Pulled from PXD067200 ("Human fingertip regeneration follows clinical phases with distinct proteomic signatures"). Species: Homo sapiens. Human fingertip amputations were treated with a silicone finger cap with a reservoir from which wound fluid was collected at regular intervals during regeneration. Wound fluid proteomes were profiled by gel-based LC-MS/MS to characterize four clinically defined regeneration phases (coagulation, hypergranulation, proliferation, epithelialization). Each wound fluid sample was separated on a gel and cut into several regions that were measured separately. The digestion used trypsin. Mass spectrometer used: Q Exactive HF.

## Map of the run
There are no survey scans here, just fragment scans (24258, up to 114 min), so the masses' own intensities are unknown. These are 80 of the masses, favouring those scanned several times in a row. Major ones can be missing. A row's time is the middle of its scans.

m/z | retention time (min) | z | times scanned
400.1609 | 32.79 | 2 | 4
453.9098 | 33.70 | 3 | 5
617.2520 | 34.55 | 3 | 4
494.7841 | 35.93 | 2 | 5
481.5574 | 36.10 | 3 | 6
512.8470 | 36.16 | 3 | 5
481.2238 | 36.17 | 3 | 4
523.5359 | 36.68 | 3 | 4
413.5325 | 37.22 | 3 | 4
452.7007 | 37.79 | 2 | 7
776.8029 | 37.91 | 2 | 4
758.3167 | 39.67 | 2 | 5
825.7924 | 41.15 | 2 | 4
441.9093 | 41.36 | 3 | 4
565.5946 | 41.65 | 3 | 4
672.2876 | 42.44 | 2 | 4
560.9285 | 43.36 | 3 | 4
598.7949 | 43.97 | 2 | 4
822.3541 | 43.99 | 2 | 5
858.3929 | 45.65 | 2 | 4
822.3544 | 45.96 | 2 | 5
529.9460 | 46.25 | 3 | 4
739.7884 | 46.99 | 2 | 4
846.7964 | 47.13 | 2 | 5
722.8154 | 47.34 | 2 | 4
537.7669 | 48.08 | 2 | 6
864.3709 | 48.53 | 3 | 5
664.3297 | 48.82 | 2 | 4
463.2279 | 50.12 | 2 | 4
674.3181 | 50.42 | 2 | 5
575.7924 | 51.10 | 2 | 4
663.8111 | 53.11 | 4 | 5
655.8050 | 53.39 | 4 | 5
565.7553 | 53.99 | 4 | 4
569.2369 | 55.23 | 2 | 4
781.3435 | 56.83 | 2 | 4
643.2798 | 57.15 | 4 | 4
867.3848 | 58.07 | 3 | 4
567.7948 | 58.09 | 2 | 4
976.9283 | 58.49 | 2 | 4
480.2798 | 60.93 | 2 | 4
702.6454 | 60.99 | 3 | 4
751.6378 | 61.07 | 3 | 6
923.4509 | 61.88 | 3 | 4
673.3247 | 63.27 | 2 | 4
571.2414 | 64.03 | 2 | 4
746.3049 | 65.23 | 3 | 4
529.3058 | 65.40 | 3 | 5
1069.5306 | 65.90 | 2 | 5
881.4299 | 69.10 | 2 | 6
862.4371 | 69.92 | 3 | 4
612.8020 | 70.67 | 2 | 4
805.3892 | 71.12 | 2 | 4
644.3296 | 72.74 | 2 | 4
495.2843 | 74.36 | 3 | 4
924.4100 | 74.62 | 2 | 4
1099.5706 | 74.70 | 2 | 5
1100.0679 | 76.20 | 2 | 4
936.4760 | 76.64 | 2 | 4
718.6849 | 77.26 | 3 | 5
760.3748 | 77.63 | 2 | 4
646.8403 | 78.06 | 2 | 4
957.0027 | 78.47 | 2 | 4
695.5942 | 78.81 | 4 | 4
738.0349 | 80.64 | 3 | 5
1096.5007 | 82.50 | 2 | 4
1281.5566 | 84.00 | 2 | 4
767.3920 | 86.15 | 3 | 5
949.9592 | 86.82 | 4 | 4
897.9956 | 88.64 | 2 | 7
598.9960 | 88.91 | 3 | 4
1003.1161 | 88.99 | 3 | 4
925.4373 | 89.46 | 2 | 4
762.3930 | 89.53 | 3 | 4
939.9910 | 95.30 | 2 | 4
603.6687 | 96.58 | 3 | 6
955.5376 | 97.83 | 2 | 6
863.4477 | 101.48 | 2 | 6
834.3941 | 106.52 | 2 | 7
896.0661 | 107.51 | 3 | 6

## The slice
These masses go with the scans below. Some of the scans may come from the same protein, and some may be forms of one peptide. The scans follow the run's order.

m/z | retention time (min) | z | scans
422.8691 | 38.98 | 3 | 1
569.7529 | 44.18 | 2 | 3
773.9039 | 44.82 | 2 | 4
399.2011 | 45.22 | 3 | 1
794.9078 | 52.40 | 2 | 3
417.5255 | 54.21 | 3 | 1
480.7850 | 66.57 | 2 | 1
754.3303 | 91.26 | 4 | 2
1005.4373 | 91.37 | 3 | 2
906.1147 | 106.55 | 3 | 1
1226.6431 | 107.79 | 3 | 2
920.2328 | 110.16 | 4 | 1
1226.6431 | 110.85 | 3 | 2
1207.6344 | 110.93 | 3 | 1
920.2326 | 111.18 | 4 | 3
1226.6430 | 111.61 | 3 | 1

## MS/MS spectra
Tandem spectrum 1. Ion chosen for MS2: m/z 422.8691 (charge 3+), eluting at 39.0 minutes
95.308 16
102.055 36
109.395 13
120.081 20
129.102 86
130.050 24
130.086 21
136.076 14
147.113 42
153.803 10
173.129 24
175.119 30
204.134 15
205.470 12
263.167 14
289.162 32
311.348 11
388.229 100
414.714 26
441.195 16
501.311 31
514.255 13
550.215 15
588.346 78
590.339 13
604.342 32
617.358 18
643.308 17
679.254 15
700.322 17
Plausible peptides: {"KC[Carbamidomethyl]C[Carbamidomethyl]TESLVNR": "high"}
From: Albumin (ALB, P02768)
Annotation:
ion	m/z
y(3)	388.229
y(5)	588.346
imm E	102.055
y(2)	289.162
y(4)	501.311
y(1)	175.119
b(5)	679.254
b(4)	550.215

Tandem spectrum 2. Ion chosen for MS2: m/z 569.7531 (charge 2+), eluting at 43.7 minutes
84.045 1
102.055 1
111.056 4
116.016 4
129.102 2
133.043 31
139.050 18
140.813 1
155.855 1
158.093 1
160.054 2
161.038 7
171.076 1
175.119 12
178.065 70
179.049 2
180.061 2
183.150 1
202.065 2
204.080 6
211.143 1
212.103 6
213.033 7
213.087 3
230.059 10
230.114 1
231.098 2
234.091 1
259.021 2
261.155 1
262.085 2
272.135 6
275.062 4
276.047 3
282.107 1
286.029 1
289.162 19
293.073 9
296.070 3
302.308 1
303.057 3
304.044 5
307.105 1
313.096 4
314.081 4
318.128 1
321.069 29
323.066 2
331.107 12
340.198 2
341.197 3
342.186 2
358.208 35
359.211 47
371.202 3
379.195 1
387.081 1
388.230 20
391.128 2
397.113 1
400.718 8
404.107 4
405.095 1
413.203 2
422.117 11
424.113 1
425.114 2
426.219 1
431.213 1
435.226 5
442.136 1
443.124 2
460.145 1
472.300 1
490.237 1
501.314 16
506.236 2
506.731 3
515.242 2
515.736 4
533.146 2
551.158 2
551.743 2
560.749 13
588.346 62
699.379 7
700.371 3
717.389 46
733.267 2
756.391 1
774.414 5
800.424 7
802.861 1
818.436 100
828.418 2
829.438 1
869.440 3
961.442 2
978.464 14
Compared with scan 1, the neutral mass is about 128.09 Da lighter. The peaks in common include that scan's y(1), y(2), y(3), y(4) and y(5). Moved by the same mass: scan 1's b(4) to 422.117 (b(3) here), b(5) to 551.158 (b(4) here).
Plausible peptides: {"C[Carbamidomethyl]C[Carbamidomethyl]TESLVNR": "high"}
From: Albumin (ALB, P02768)
Annotation:
ion	m/z
y(7)	818.436
y(5)	588.346
y(6)	717.389
a(1)	133.043
b(2)	321.069
y(3)	388.230
y(2)	289.162
y(4)	501.314
y(8)	978.464
parent-H2O++	560.749
y(1)	175.119
b(3)	422.117
a(2)	293.073
y(7)-H2O++	400.718
y(6)-H2O	699.379
y(7)-H2O	800.424
y(2)-NH3	272.135
b(3)-H2O	404.107
int. TE-H2O	213.087
y(3)-NH3	371.202
b(2)-H2O	303.057
b(4)	551.158
y(8)-NH3	961.442
int. TE	231.098
int. C[Carbamidomethyl]TE	391.128
b(4)-H2O	533.146
int. C[Carbamidomethyl]T	262.085
b(6)-H2O	733.267
int. C[Carbamidomethyl]T-CO	234.091
imm E	102.055
y(1)-NH3	158.093
int. TES	318.128
imm E-H2O	84.045
int. TESL	431.213

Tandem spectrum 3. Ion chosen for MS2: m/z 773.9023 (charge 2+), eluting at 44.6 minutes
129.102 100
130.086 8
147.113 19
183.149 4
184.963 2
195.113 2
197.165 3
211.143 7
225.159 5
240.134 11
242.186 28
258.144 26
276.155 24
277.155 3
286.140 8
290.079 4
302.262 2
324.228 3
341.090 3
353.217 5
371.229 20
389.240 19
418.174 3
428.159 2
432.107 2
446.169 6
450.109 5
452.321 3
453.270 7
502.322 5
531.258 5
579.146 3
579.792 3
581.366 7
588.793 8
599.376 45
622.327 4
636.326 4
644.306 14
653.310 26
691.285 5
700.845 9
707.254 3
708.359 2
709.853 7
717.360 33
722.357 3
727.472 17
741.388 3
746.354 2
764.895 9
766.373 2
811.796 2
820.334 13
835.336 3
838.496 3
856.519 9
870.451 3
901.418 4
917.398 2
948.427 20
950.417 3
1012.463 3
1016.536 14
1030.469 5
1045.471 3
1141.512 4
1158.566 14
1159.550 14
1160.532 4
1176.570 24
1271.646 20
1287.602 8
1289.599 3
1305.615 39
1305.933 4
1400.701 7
Plausible peptides: {"LKEC[Carbamidomethyl]C[Carbamidomethyl]EKPLLEK": "high"}
From: Albumin (ALB, P02768)
Annotation:
ion	m/z
y(1)-H2O	129.102
y(5)	599.376
y(10)	1305.615
y(11)++	717.360
b(2)	242.186
y(10)++	653.310
y(2)-H2O	258.144
y(9)	1176.570
y(2)	276.155
b(10)	1271.646
b(7)	948.427
b(3)	371.229
y(3)	389.240
y(1)	147.113
y(6)	727.472
y(9)-NH3	1159.550
y(8)	1016.536
y(10)-H2O++	644.306
b(9)	1158.566
b(6)	820.334
b(11)++	700.845
y(7)	856.519
parent-H2O++	764.895
y(9)++	588.793
y(10)-H2O	1287.602
y(1)-NH3	130.086
y(5)-H2O	581.366
b(11)	1400.701
int. PL	211.143
int. PLLE	453.270
b(4)	531.258
y(4)	502.322
int. EC[Carbamidomethyl]C[Carbamidomethyl]	450.109
b(5)	691.285
b(3)-H2O	353.217
b(2)-NH3	225.159
b(10)++	636.326
int. EC[Carbamidomethyl]	290.079
int. PL-CO	183.149
b(9)++	579.792
int. PLL	324.228
int. KEC[Carbamidomethyl]	418.174
b(8)	1045.471
y(7)-H2O	838.496
int. KPLL	452.321
y(11)-H2O++	708.359

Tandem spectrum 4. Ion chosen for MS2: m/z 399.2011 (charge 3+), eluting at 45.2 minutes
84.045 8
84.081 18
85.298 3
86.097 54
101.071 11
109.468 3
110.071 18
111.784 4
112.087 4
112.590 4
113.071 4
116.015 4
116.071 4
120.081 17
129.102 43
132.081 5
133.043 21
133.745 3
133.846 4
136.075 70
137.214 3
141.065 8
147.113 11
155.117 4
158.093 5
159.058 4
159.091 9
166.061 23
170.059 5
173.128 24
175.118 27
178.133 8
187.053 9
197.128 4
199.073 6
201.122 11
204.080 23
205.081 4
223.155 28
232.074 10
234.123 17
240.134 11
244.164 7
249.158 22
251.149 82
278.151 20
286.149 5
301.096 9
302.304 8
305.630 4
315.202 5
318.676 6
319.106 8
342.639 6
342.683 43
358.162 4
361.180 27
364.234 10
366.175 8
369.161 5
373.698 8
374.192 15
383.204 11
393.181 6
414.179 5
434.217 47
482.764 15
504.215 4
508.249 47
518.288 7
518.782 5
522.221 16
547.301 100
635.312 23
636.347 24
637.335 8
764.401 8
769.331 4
Plausible peptides: {"C[Carbamidomethyl]ASLQKFGER": "low", "C[Carbamidomethyl]ASIQKFGER": "low"}
I/L variants: identical fragment masses.
From: Albumin (ALB, P02768)
Annotation for the leading candidate:
ion	m/z
imm L/I	86.097
y(4)	508.249
y(1)	175.118
y(3)	361.180
y(5)	636.347
a(2)	204.080
a(1)	133.043
imm K-NH3	84.081
imm F	120.081
y(8)++	482.764
y(6)-NH3++	374.192
imm Q	101.071
b(2)	232.074
b(3)-H2O	301.096
y(6)	764.401
y(6)-H2O++	373.698
b(3)	319.106
imm E-H2O	84.045
y(9)++	518.288
y(5)++	318.676
b(4)-H2O	414.179
y(1)-NH3	158.093
y(2)-H2O	286.149
imm R-NH3	112.087
a(2) M+1	205.081

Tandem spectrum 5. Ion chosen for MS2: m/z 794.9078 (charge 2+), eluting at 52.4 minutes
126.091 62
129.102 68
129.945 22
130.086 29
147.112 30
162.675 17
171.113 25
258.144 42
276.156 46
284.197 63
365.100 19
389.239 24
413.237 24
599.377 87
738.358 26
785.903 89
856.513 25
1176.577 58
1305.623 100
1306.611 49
Against scan 3, the neutral mass is about 42.01 Da heavier. Shared peaks include that scan's y(1), y(2), y(3), y(5), y(7), y(9) and y(10). Moved by the same mass, divided by the ion's charge: scan 3's b(2) to 284.197, b(3) to 413.237, y(11)++ to 738.358.
Plausible peptides: {"LK[Acetyl]EC[Carbamidomethyl]C[Carbamidomethyl]EKPLLEK": "low", "[Acetyl]-LKEC[Carbamidomethyl]C[Carbamidomethyl]EKPLLEK": "very low"}
The doubt is over which residue is modified.
From: Albumin (ALB, P02768)
Annotation for the leading candidate:
ion	m/z
y(10)	1305.623
parent-H2O++	785.903
y(5)	599.377
y(1)-H2O	129.102
b(2)	284.197
imm K(ac)-NH3	126.091
y(9)	1176.577
y(2)	276.156
y(2)-H2O	258.144
y(1)	147.112
y(1)-NH3	130.086
y(11)++	738.358
y(7)	856.513
y(3)	389.239
b(3)	413.237

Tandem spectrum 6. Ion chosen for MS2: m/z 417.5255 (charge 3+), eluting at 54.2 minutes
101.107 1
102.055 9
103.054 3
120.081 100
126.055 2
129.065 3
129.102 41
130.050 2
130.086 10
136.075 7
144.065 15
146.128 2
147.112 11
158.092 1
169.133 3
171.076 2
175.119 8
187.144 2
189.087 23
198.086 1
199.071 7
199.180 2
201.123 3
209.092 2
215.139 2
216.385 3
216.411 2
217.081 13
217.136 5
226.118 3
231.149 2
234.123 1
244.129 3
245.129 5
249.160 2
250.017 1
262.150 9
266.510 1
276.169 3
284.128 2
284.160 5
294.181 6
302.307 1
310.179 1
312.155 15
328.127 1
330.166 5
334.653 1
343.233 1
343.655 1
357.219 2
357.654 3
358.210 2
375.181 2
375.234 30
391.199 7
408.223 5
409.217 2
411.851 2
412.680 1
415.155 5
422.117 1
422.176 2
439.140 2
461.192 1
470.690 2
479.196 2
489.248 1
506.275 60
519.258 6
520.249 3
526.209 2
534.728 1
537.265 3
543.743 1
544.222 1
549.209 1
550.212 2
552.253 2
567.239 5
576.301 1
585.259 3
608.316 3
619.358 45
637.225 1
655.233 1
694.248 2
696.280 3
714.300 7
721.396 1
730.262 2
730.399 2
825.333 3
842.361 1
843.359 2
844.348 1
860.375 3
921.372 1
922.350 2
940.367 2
Plausible peptides: {"FKDLGEENFK + an aluminium ion in place of three protons (+23.958 Da) (site open)": "fairly high"}
From: Albumin (ALB, P02768)
Annotation:
ion	m/z
imm F	120.081
y(1)-H2O	129.102
y(1)	147.112
y(1)-NH3	130.086
imm E	102.055
y(3)-NH3	391.199
b(6)	714.300
y(4)-H2O	519.258
y(2)	294.181
b(3)	415.155
y(3)	408.223
y(4)	537.265
b(6)++	357.654
b(5)	585.259
b(2)	276.169
b(7)-H2O	825.333
b(7)++	422.176
int. D[Cation:Al]LGE	439.140
b(5)-H2O++	284.128
b(8)-NH3	940.367
b(8)++	479.196
y(9)++	552.253
parent-NH3+++	411.851
imm K	101.107
b(9)-NH3++	544.222

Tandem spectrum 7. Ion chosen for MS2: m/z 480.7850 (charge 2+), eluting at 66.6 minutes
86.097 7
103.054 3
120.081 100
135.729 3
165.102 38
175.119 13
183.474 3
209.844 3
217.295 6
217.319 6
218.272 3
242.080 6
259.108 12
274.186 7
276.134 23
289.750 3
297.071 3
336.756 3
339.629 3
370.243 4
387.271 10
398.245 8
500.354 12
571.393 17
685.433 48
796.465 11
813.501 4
Plausible peptides: {"FQNALLVR": "low", "FQNALIVR": "low"}
I/L variants: identical fragment masses.
From: Albumin (ALB, P02768)
Annotation for the leading candidate:
ion	m/z
imm F	120.081
y(6)	685.433
b(2)	276.134
y(5)	571.393
y(1)	175.119
b(2)-NH3	259.108
y(4)	500.354
y(7)-NH3	796.465
y(3)	387.271
imm L/I	86.097
y(2)	274.186
y(7)	813.501
y(3)-NH3	370.243

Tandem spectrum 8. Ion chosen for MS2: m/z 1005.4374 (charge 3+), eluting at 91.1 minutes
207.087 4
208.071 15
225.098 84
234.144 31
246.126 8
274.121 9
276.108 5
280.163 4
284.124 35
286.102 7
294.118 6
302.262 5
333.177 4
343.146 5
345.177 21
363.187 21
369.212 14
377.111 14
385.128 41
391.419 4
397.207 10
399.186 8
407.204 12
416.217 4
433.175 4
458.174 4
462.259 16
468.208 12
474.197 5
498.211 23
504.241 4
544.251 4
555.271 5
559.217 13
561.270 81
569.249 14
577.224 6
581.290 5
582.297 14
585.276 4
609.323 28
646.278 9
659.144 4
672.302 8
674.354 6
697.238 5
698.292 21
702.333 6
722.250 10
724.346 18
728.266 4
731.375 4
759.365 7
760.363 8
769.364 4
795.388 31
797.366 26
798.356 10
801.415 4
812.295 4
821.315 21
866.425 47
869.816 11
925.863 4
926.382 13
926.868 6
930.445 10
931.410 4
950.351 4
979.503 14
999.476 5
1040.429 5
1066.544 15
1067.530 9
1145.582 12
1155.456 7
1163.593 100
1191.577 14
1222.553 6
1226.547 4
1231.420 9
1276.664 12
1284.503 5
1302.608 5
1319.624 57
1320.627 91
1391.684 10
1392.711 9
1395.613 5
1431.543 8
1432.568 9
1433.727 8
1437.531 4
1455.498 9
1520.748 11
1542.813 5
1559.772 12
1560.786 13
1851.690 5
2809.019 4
Plausible peptides: {"SHC[Carbamidomethyl]IAEVENDEM[Oxidation]PADLPSLAADFVESK, carrying an aluminium ion in place of three protons (+23.958 Da) at an undetermined site": "fairly high"}
From: Albumin (ALB, P02768)
Annotation:
ion	m/z
y(11)	1163.593
b(2)	225.098
y(8)	866.425
b(3)	385.128
int. PAD	284.124
y(2)	234.144
y(7)	795.388
y(5)	609.323
b(7)	797.366
b(4)	498.211
b(6)	698.292
y(3)-H2O	345.177
y(3)	363.187
y(6)	724.346
y(4)	462.259
y(10)	1066.544
b(5)	569.249
y(9)	979.503
int. PSLA	369.212
y(11)++	582.297
y(15) M+1	1560.786
y(12)	1276.664
y(11)-H2O	1145.582
y(15)	1559.772
b(15)++	869.816
int. PADL	397.207
y(13)	1391.684
int. C[Carbamidomethyl]I	274.121
b(12)	1455.498
int. C[Carbamidomethyl]I-CO	246.126
b(7)++	399.186
b(10)	1155.456
int. C[Carbamidomethyl]IAE	474.197
b(16)	1851.690
b(9)	1040.429
y(25)++	1395.613
int. PADLPS	581.290
b(2)-H2O	207.087
b(14)++	812.295
b(12)++	728.266
a(7)	769.364

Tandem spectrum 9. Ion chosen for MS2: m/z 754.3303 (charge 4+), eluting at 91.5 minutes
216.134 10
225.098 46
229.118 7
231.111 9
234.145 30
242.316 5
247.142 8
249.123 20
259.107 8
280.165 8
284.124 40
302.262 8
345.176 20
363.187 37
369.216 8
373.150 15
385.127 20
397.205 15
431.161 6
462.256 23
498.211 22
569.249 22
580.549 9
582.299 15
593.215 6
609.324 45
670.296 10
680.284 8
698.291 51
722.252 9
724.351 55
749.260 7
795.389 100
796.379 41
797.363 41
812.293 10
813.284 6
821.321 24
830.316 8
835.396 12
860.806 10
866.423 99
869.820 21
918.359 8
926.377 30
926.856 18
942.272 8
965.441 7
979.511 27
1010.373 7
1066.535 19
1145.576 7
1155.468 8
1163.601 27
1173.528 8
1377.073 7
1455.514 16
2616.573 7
The same neutral mass as scan 8, at another charge and at about the same time. Shared peaks include scan 8's y(5), y(6), y(7), y(8), y(9), y(10), y(11) and y(11)++.
Plausible peptides: {"SHC[Carbamidomethyl]IAEVENDEM[Oxidation]PADLPSLAADFVESK, carrying an aluminium ion in place of three protons (+23.958 Da) at an undetermined site": "fairly high"}
From: Albumin (ALB, P02768)
Annotation:
ion	m/z
y(7)	795.389
y(8)	866.423
y(6)	724.351
b(6)	698.291
b(2)	225.098
y(5)	609.324
b(7)	797.363
int. PAD	284.124
y(3)	363.187
y(2)	234.145
y(11)	1163.601
y(9)	979.511
y(4)	462.256
b(4)	498.211
b(5)	569.249
b(15)++	869.820
b(3)	385.127
y(3)-H2O	345.176
y(10)	1066.535
b(12)	1455.514
int. PADL	397.205
y(11)++	582.299
a(6)	670.296
b(14)++	812.293
b(15)-H2O++	860.806
y(2)-H2O	216.134
int. FV	247.142
b(10)	1155.468
b(6)-H2O	680.284
int. EV	229.118
y(11)-H2O	1145.576
int. M[Oxidation]PAD	431.161

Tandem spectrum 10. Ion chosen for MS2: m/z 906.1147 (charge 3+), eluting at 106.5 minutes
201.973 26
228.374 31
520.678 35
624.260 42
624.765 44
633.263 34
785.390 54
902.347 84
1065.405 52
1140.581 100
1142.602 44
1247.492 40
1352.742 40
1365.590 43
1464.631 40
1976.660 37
Plausible peptides: {"[Acetyl]-RMPC[Carbamidomethyl]AEDYLSVVLNQLC[Carbamidomethyl]VLHEK": "very low"}
From: Albumin (ALB, P02768), if the peptide is right
Annotation:
ion	m/z
y(9)	1140.581
b(7)	902.347
y(6)	785.390
b(8)	1065.405
b(10)-NH3++	624.765
b(10)-H2O++	624.260
b(10)-H2O	1247.492
y(11)	1352.742
b(10)++	633.263

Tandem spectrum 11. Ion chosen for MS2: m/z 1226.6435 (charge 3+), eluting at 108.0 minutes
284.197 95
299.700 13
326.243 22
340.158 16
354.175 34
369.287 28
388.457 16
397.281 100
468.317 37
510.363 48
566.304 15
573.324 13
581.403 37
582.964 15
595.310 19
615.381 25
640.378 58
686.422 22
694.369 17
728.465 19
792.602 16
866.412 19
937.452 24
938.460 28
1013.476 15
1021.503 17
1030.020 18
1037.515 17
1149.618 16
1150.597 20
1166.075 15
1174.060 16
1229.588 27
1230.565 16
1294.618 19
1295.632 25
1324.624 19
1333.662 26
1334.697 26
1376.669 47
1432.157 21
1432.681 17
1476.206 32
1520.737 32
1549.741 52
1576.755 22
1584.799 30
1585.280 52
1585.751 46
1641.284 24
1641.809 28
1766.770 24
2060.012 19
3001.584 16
Plausible peptides: {"ALVLIAFAQYLQQC[Carbamidomethyl]PFEDHVK[Carbamidomethyl]LVNEVTEFAK": "very low", "ALVLIAFAQYLQQC[Carbamidomethyl]PFEDH[Carbamidomethyl]VKLVNEVTEFAK": "very low"}
The doubt is over which residue is modified.
From: Albumin (ALB, P02768), if the peptide is right
Annotation for the leading candidate:
ion	m/z
b(4)	397.281
b(3)	284.197
b(5)	510.363
b(6)	581.403
y(26)++	1584.799
a(4)	369.287
y(8) M+1	938.460
y(20)-NH3++	1229.588
y(8)	937.452
int. LVL	326.243
b(7)	728.465
y(5)	595.310
y(17)++	1030.020
y(6)	694.369
y(17)-NH3++	1021.503
y(19)++	1174.060
y(10)	1149.618
y(10)-H2O++	566.304

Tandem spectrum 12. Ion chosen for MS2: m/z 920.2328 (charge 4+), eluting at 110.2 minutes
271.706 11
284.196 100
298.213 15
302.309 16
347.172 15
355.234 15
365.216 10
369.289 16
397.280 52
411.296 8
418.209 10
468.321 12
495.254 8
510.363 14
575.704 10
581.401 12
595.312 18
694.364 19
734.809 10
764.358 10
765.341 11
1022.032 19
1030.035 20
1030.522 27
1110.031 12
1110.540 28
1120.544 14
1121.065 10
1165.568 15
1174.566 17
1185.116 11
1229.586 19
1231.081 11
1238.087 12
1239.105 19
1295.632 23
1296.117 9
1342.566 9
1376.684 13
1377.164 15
Plausible peptides: {"ALVLIAFAQYLQQC[Carbamidomethyl]PFEDHVK[Carbamidomethyl]LVNEVTEFAK": "very low", "ALVLIAFAQYLQQC[Carbamidomethyl]PFEDH[Carbamidomethyl]VKLVNEVTEFAK": "very low"}
The doubt is over which residue is modified.
From: Albumin (ALB, P02768), if the peptide is right
Annotation for the leading candidate:
ion	m/z
b(3)	284.196
b(4)	397.280
y(18)++ M+1	1110.540
y(17)++	1030.035
y(20)-NH3++	1229.586
y(6)	694.364
y(5)	595.312
y(19)-NH3++	1165.568
int. LIA	298.213
int. FAQ	347.172
b(5)	510.363
y(18)++	1110.031
y(20)++	1238.087
b(6)	581.401
int. AFAQ	418.209
y(3)	365.216

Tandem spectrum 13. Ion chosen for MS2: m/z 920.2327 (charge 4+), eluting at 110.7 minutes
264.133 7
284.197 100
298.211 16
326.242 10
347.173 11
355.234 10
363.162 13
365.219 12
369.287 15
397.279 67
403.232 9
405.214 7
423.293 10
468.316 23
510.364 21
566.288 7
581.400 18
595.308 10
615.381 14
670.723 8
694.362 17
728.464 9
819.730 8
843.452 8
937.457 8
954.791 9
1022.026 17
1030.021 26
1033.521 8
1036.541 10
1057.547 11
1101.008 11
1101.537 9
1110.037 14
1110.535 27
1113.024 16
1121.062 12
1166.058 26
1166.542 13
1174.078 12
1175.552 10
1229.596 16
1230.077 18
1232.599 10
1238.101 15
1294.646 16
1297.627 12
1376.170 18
Plausible peptides: {"ALVLIAFAQYLQQC[Carbamidomethyl]PFEDHVK[Carbamidomethyl]LVNEVTEFAK": "very low", "ALVLIAFAQYLQQC[Carbamidomethyl]PFEDH[Carbamidomethyl]VKLVNEVTEFAK": "very low", "ALVLIAFAQYLQQC[Carbamidomethyl]PFED[Carbamidomethyl]HVKLVNEVTEFAK": "very low"}
The doubt is over which residue is modified.
From: Albumin (ALB, P02768), if the peptide is right
Annotation for the leading candidate:
ion	m/z
b(3)	284.197
b(4)	397.279
y(18)++ M+1	1110.535
y(17)++	1030.021
b(5)	510.364
y(22)++	1376.170
b(6)	581.400
y(20)-NH3++	1229.596
int. LIA	298.211
y(21)++	1294.646
a(4)	369.287
y(20)++	1238.101
y(18)++	1110.037
y(19)++	1174.078
y(3)	365.219
int. FAQ	347.173
int. LVL	326.242
y(5)	595.308
y(9)	1036.541
int. IAFA	403.232
b(7)	728.464
y(18)-NH3++	1101.537
y(8)	937.457
y(14)++	843.452
int. QYL	405.214

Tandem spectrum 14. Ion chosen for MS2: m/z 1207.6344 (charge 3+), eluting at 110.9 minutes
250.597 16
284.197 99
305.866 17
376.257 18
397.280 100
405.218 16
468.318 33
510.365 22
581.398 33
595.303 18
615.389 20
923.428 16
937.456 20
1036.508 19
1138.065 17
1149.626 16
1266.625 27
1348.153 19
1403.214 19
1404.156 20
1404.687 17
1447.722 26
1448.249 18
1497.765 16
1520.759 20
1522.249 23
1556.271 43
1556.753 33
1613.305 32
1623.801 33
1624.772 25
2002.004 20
Plausible peptides: {"ALVLIAFAQYLQQC[Carbamidomethyl]PFEDHVKLVNEVTEFAK": "fairly high"}
From: Albumin (ALB, P02768)
Annotation:
ion	m/z
b(4)	397.280
b(3)	284.197
y(26)++	1556.271
b(6)	581.398
b(5)	510.365
y(17)	2002.004
y(8)	937.456
y(25)++	1520.759
y(5)	595.303
y(10)	1149.626

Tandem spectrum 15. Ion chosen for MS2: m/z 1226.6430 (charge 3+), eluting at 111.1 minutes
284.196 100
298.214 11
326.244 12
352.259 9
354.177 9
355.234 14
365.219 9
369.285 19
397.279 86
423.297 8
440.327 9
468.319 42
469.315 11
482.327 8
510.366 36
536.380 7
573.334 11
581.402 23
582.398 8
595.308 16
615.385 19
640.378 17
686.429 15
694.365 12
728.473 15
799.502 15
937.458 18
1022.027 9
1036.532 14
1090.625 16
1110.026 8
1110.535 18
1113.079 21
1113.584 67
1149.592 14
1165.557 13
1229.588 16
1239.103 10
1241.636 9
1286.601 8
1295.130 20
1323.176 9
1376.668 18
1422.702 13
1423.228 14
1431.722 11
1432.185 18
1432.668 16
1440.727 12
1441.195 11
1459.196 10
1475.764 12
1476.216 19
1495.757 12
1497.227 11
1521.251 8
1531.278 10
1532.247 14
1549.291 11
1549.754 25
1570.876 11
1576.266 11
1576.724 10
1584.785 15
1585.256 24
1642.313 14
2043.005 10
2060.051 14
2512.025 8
Plausible peptides: {"ALVLIAFAQYLQQC[Carbamidomethyl]PFEDHVK[Carbamidomethyl]LVNEVTEFAK": "very low", "ALVLIAFAQYLQQC[Carbamidomethyl]PFEDH[Carbamidomethyl]VKLVNEVTEFAK": "very low"}
The doubt is over which residue is modified.
From: Albumin (ALB, P02768), if the peptide is right
Annotation for the leading candidate:
ion	m/z
b(3)	284.196
b(4)	397.279
b(5)	510.366
b(6)	581.402
a(4)	369.285
y(8)	937.458
y(18)++ M+1	1110.535
y(5)	595.308
b(10)	1090.625
y(20)-NH3++	1229.588
b(8)	799.502
y(26)++	1584.785
b(7)	728.473
y(9)	1036.532
y(19)-NH3++	1165.557
int. LVL	326.244
y(6)	694.365
int. LIA	298.214
y(13)	1570.876
y(26)-NH3++	1576.266
y(3)	365.219
y(18)++	1110.026

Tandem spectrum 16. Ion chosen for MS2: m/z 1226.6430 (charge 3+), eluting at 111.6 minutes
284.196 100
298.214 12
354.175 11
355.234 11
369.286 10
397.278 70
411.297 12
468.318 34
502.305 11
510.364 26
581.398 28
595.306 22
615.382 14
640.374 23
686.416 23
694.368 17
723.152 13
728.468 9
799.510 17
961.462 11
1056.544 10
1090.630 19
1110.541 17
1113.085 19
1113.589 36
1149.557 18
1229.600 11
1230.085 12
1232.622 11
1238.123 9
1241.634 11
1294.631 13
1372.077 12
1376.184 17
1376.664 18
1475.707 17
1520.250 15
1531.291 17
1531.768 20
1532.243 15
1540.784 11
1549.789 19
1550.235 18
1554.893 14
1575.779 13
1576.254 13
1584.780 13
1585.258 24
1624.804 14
Plausible peptides: {"ALVLIAFAQYLQQC[Carbamidomethyl]PFEDHVK[Carbamidomethyl]LVNEVTEFAK": "very low", "ALVLIAFAQYLQQC[Carbamidomethyl]PFEDH[Carbamidomethyl]VKLVNEVTEFAK": "very low"}
The doubt is over which residue is modified.
From: Albumin (ALB, P02768), if the peptide is right
Annotation for the leading candidate:
ion	m/z
b(3)	284.196
b(4)	397.278
b(6)	581.398
b(5)	510.364
y(5)	595.306
b(10)	1090.630
y(6)	694.368
b(8)	799.510
y(22)++	1376.184
y(24)++	1475.707
y(21)++	1294.631
y(26)-NH3++	1576.254
y(26)-H2O++	1575.779
y(26)++	1584.780
int. LIA	298.214
y(20)-NH3++	1229.600
a(4)	369.286
b(7)	728.468
y(20)++	1238.123

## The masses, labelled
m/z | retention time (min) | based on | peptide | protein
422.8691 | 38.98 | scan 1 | KC[Carbamidomethyl]C[Carbamidomethyl]TESLVNR | ALB
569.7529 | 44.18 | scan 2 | C[Carbamidomethyl]C[Carbamidomethyl]TESLVNR | ALB
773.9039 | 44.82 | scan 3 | LKEC[Carbamidomethyl]C[Carbamidomethyl]EKPLLEK | ALB
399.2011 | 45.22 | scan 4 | C[Carbamidomethyl]ASLQKFGER (I or L uncertain) | ALB
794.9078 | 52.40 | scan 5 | LK[Acetyl]EC[Carbamidomethyl]C[Carbamidomethyl]EKPLLEK (site uncertain) | ALB
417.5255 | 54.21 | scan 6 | FKDLGEENFK and an aluminium ion in place of three protons (+23.958 Da), position not fixed by the fragments | ALB
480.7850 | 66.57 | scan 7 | FQNALLVR (I or L uncertain) | ALB
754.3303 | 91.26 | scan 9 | SHC[Carbamidomethyl]IAEVENDEM[Oxidation]PADLPSLAADFVESK and an aluminium ion in place of three protons (+23.958 Da), position not fixed by the fragments | ALB
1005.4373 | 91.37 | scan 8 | SHC[Carbamidomethyl]IAEVENDEM[Oxidation]PADLPSLAADFVESK, carrying an aluminium ion in place of three protons (+23.958 Da) at an undetermined site | ALB
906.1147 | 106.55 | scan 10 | [Acetyl]-RMPC[Carbamidomethyl]AEDYLSVVLNQLC[Carbamidomethyl]VLHEK (only a guess) | ALB, if the peptide is right
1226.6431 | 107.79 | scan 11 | ALVLIAFAQYLQQC[Carbamidomethyl]PFEDHVK[Carbamidomethyl]LVNEVTEFAK (only a guess) | ALB, if the peptide is right
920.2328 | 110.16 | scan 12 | ALVLIAFAQYLQQC[Carbamidomethyl]PFEDHVK[Carbamidomethyl]LVNEVTEFAK (only a guess) | ALB, if the peptide is right
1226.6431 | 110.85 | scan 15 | ALVLIAFAQYLQQC[Carbamidomethyl]PFEDHVK[Carbamidomethyl]LVNEVTEFAK (only a guess) | ALB, if the peptide is right
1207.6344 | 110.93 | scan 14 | ALVLIAFAQYLQQC[Carbamidomethyl]PFEDHVKLVNEVTEFAK | ALB
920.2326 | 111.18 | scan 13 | ALVLIAFAQYLQQC[Carbamidomethyl]PFEDHVK[Carbamidomethyl]LVNEVTEFAK (only a guess) | ALB, if the peptide is right
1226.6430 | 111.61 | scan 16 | ALVLIAFAQYLQQC[Carbamidomethyl]PFEDHVK[Carbamidomethyl]LVNEVTEFAK (only a guess) | ALB, if the peptide is right

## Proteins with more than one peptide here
- Scans 1, 2, 3, 4, 5, 6, 7, 8, 9 and 14: 8 peptides of Albumin (ALB, P02768). These scans cover residues 35-75, 224-233, 299-337, 427-434 and 499-508 of its 609 residues. Scans 10, 11, 12, 13, 15 and 16 may belong here too.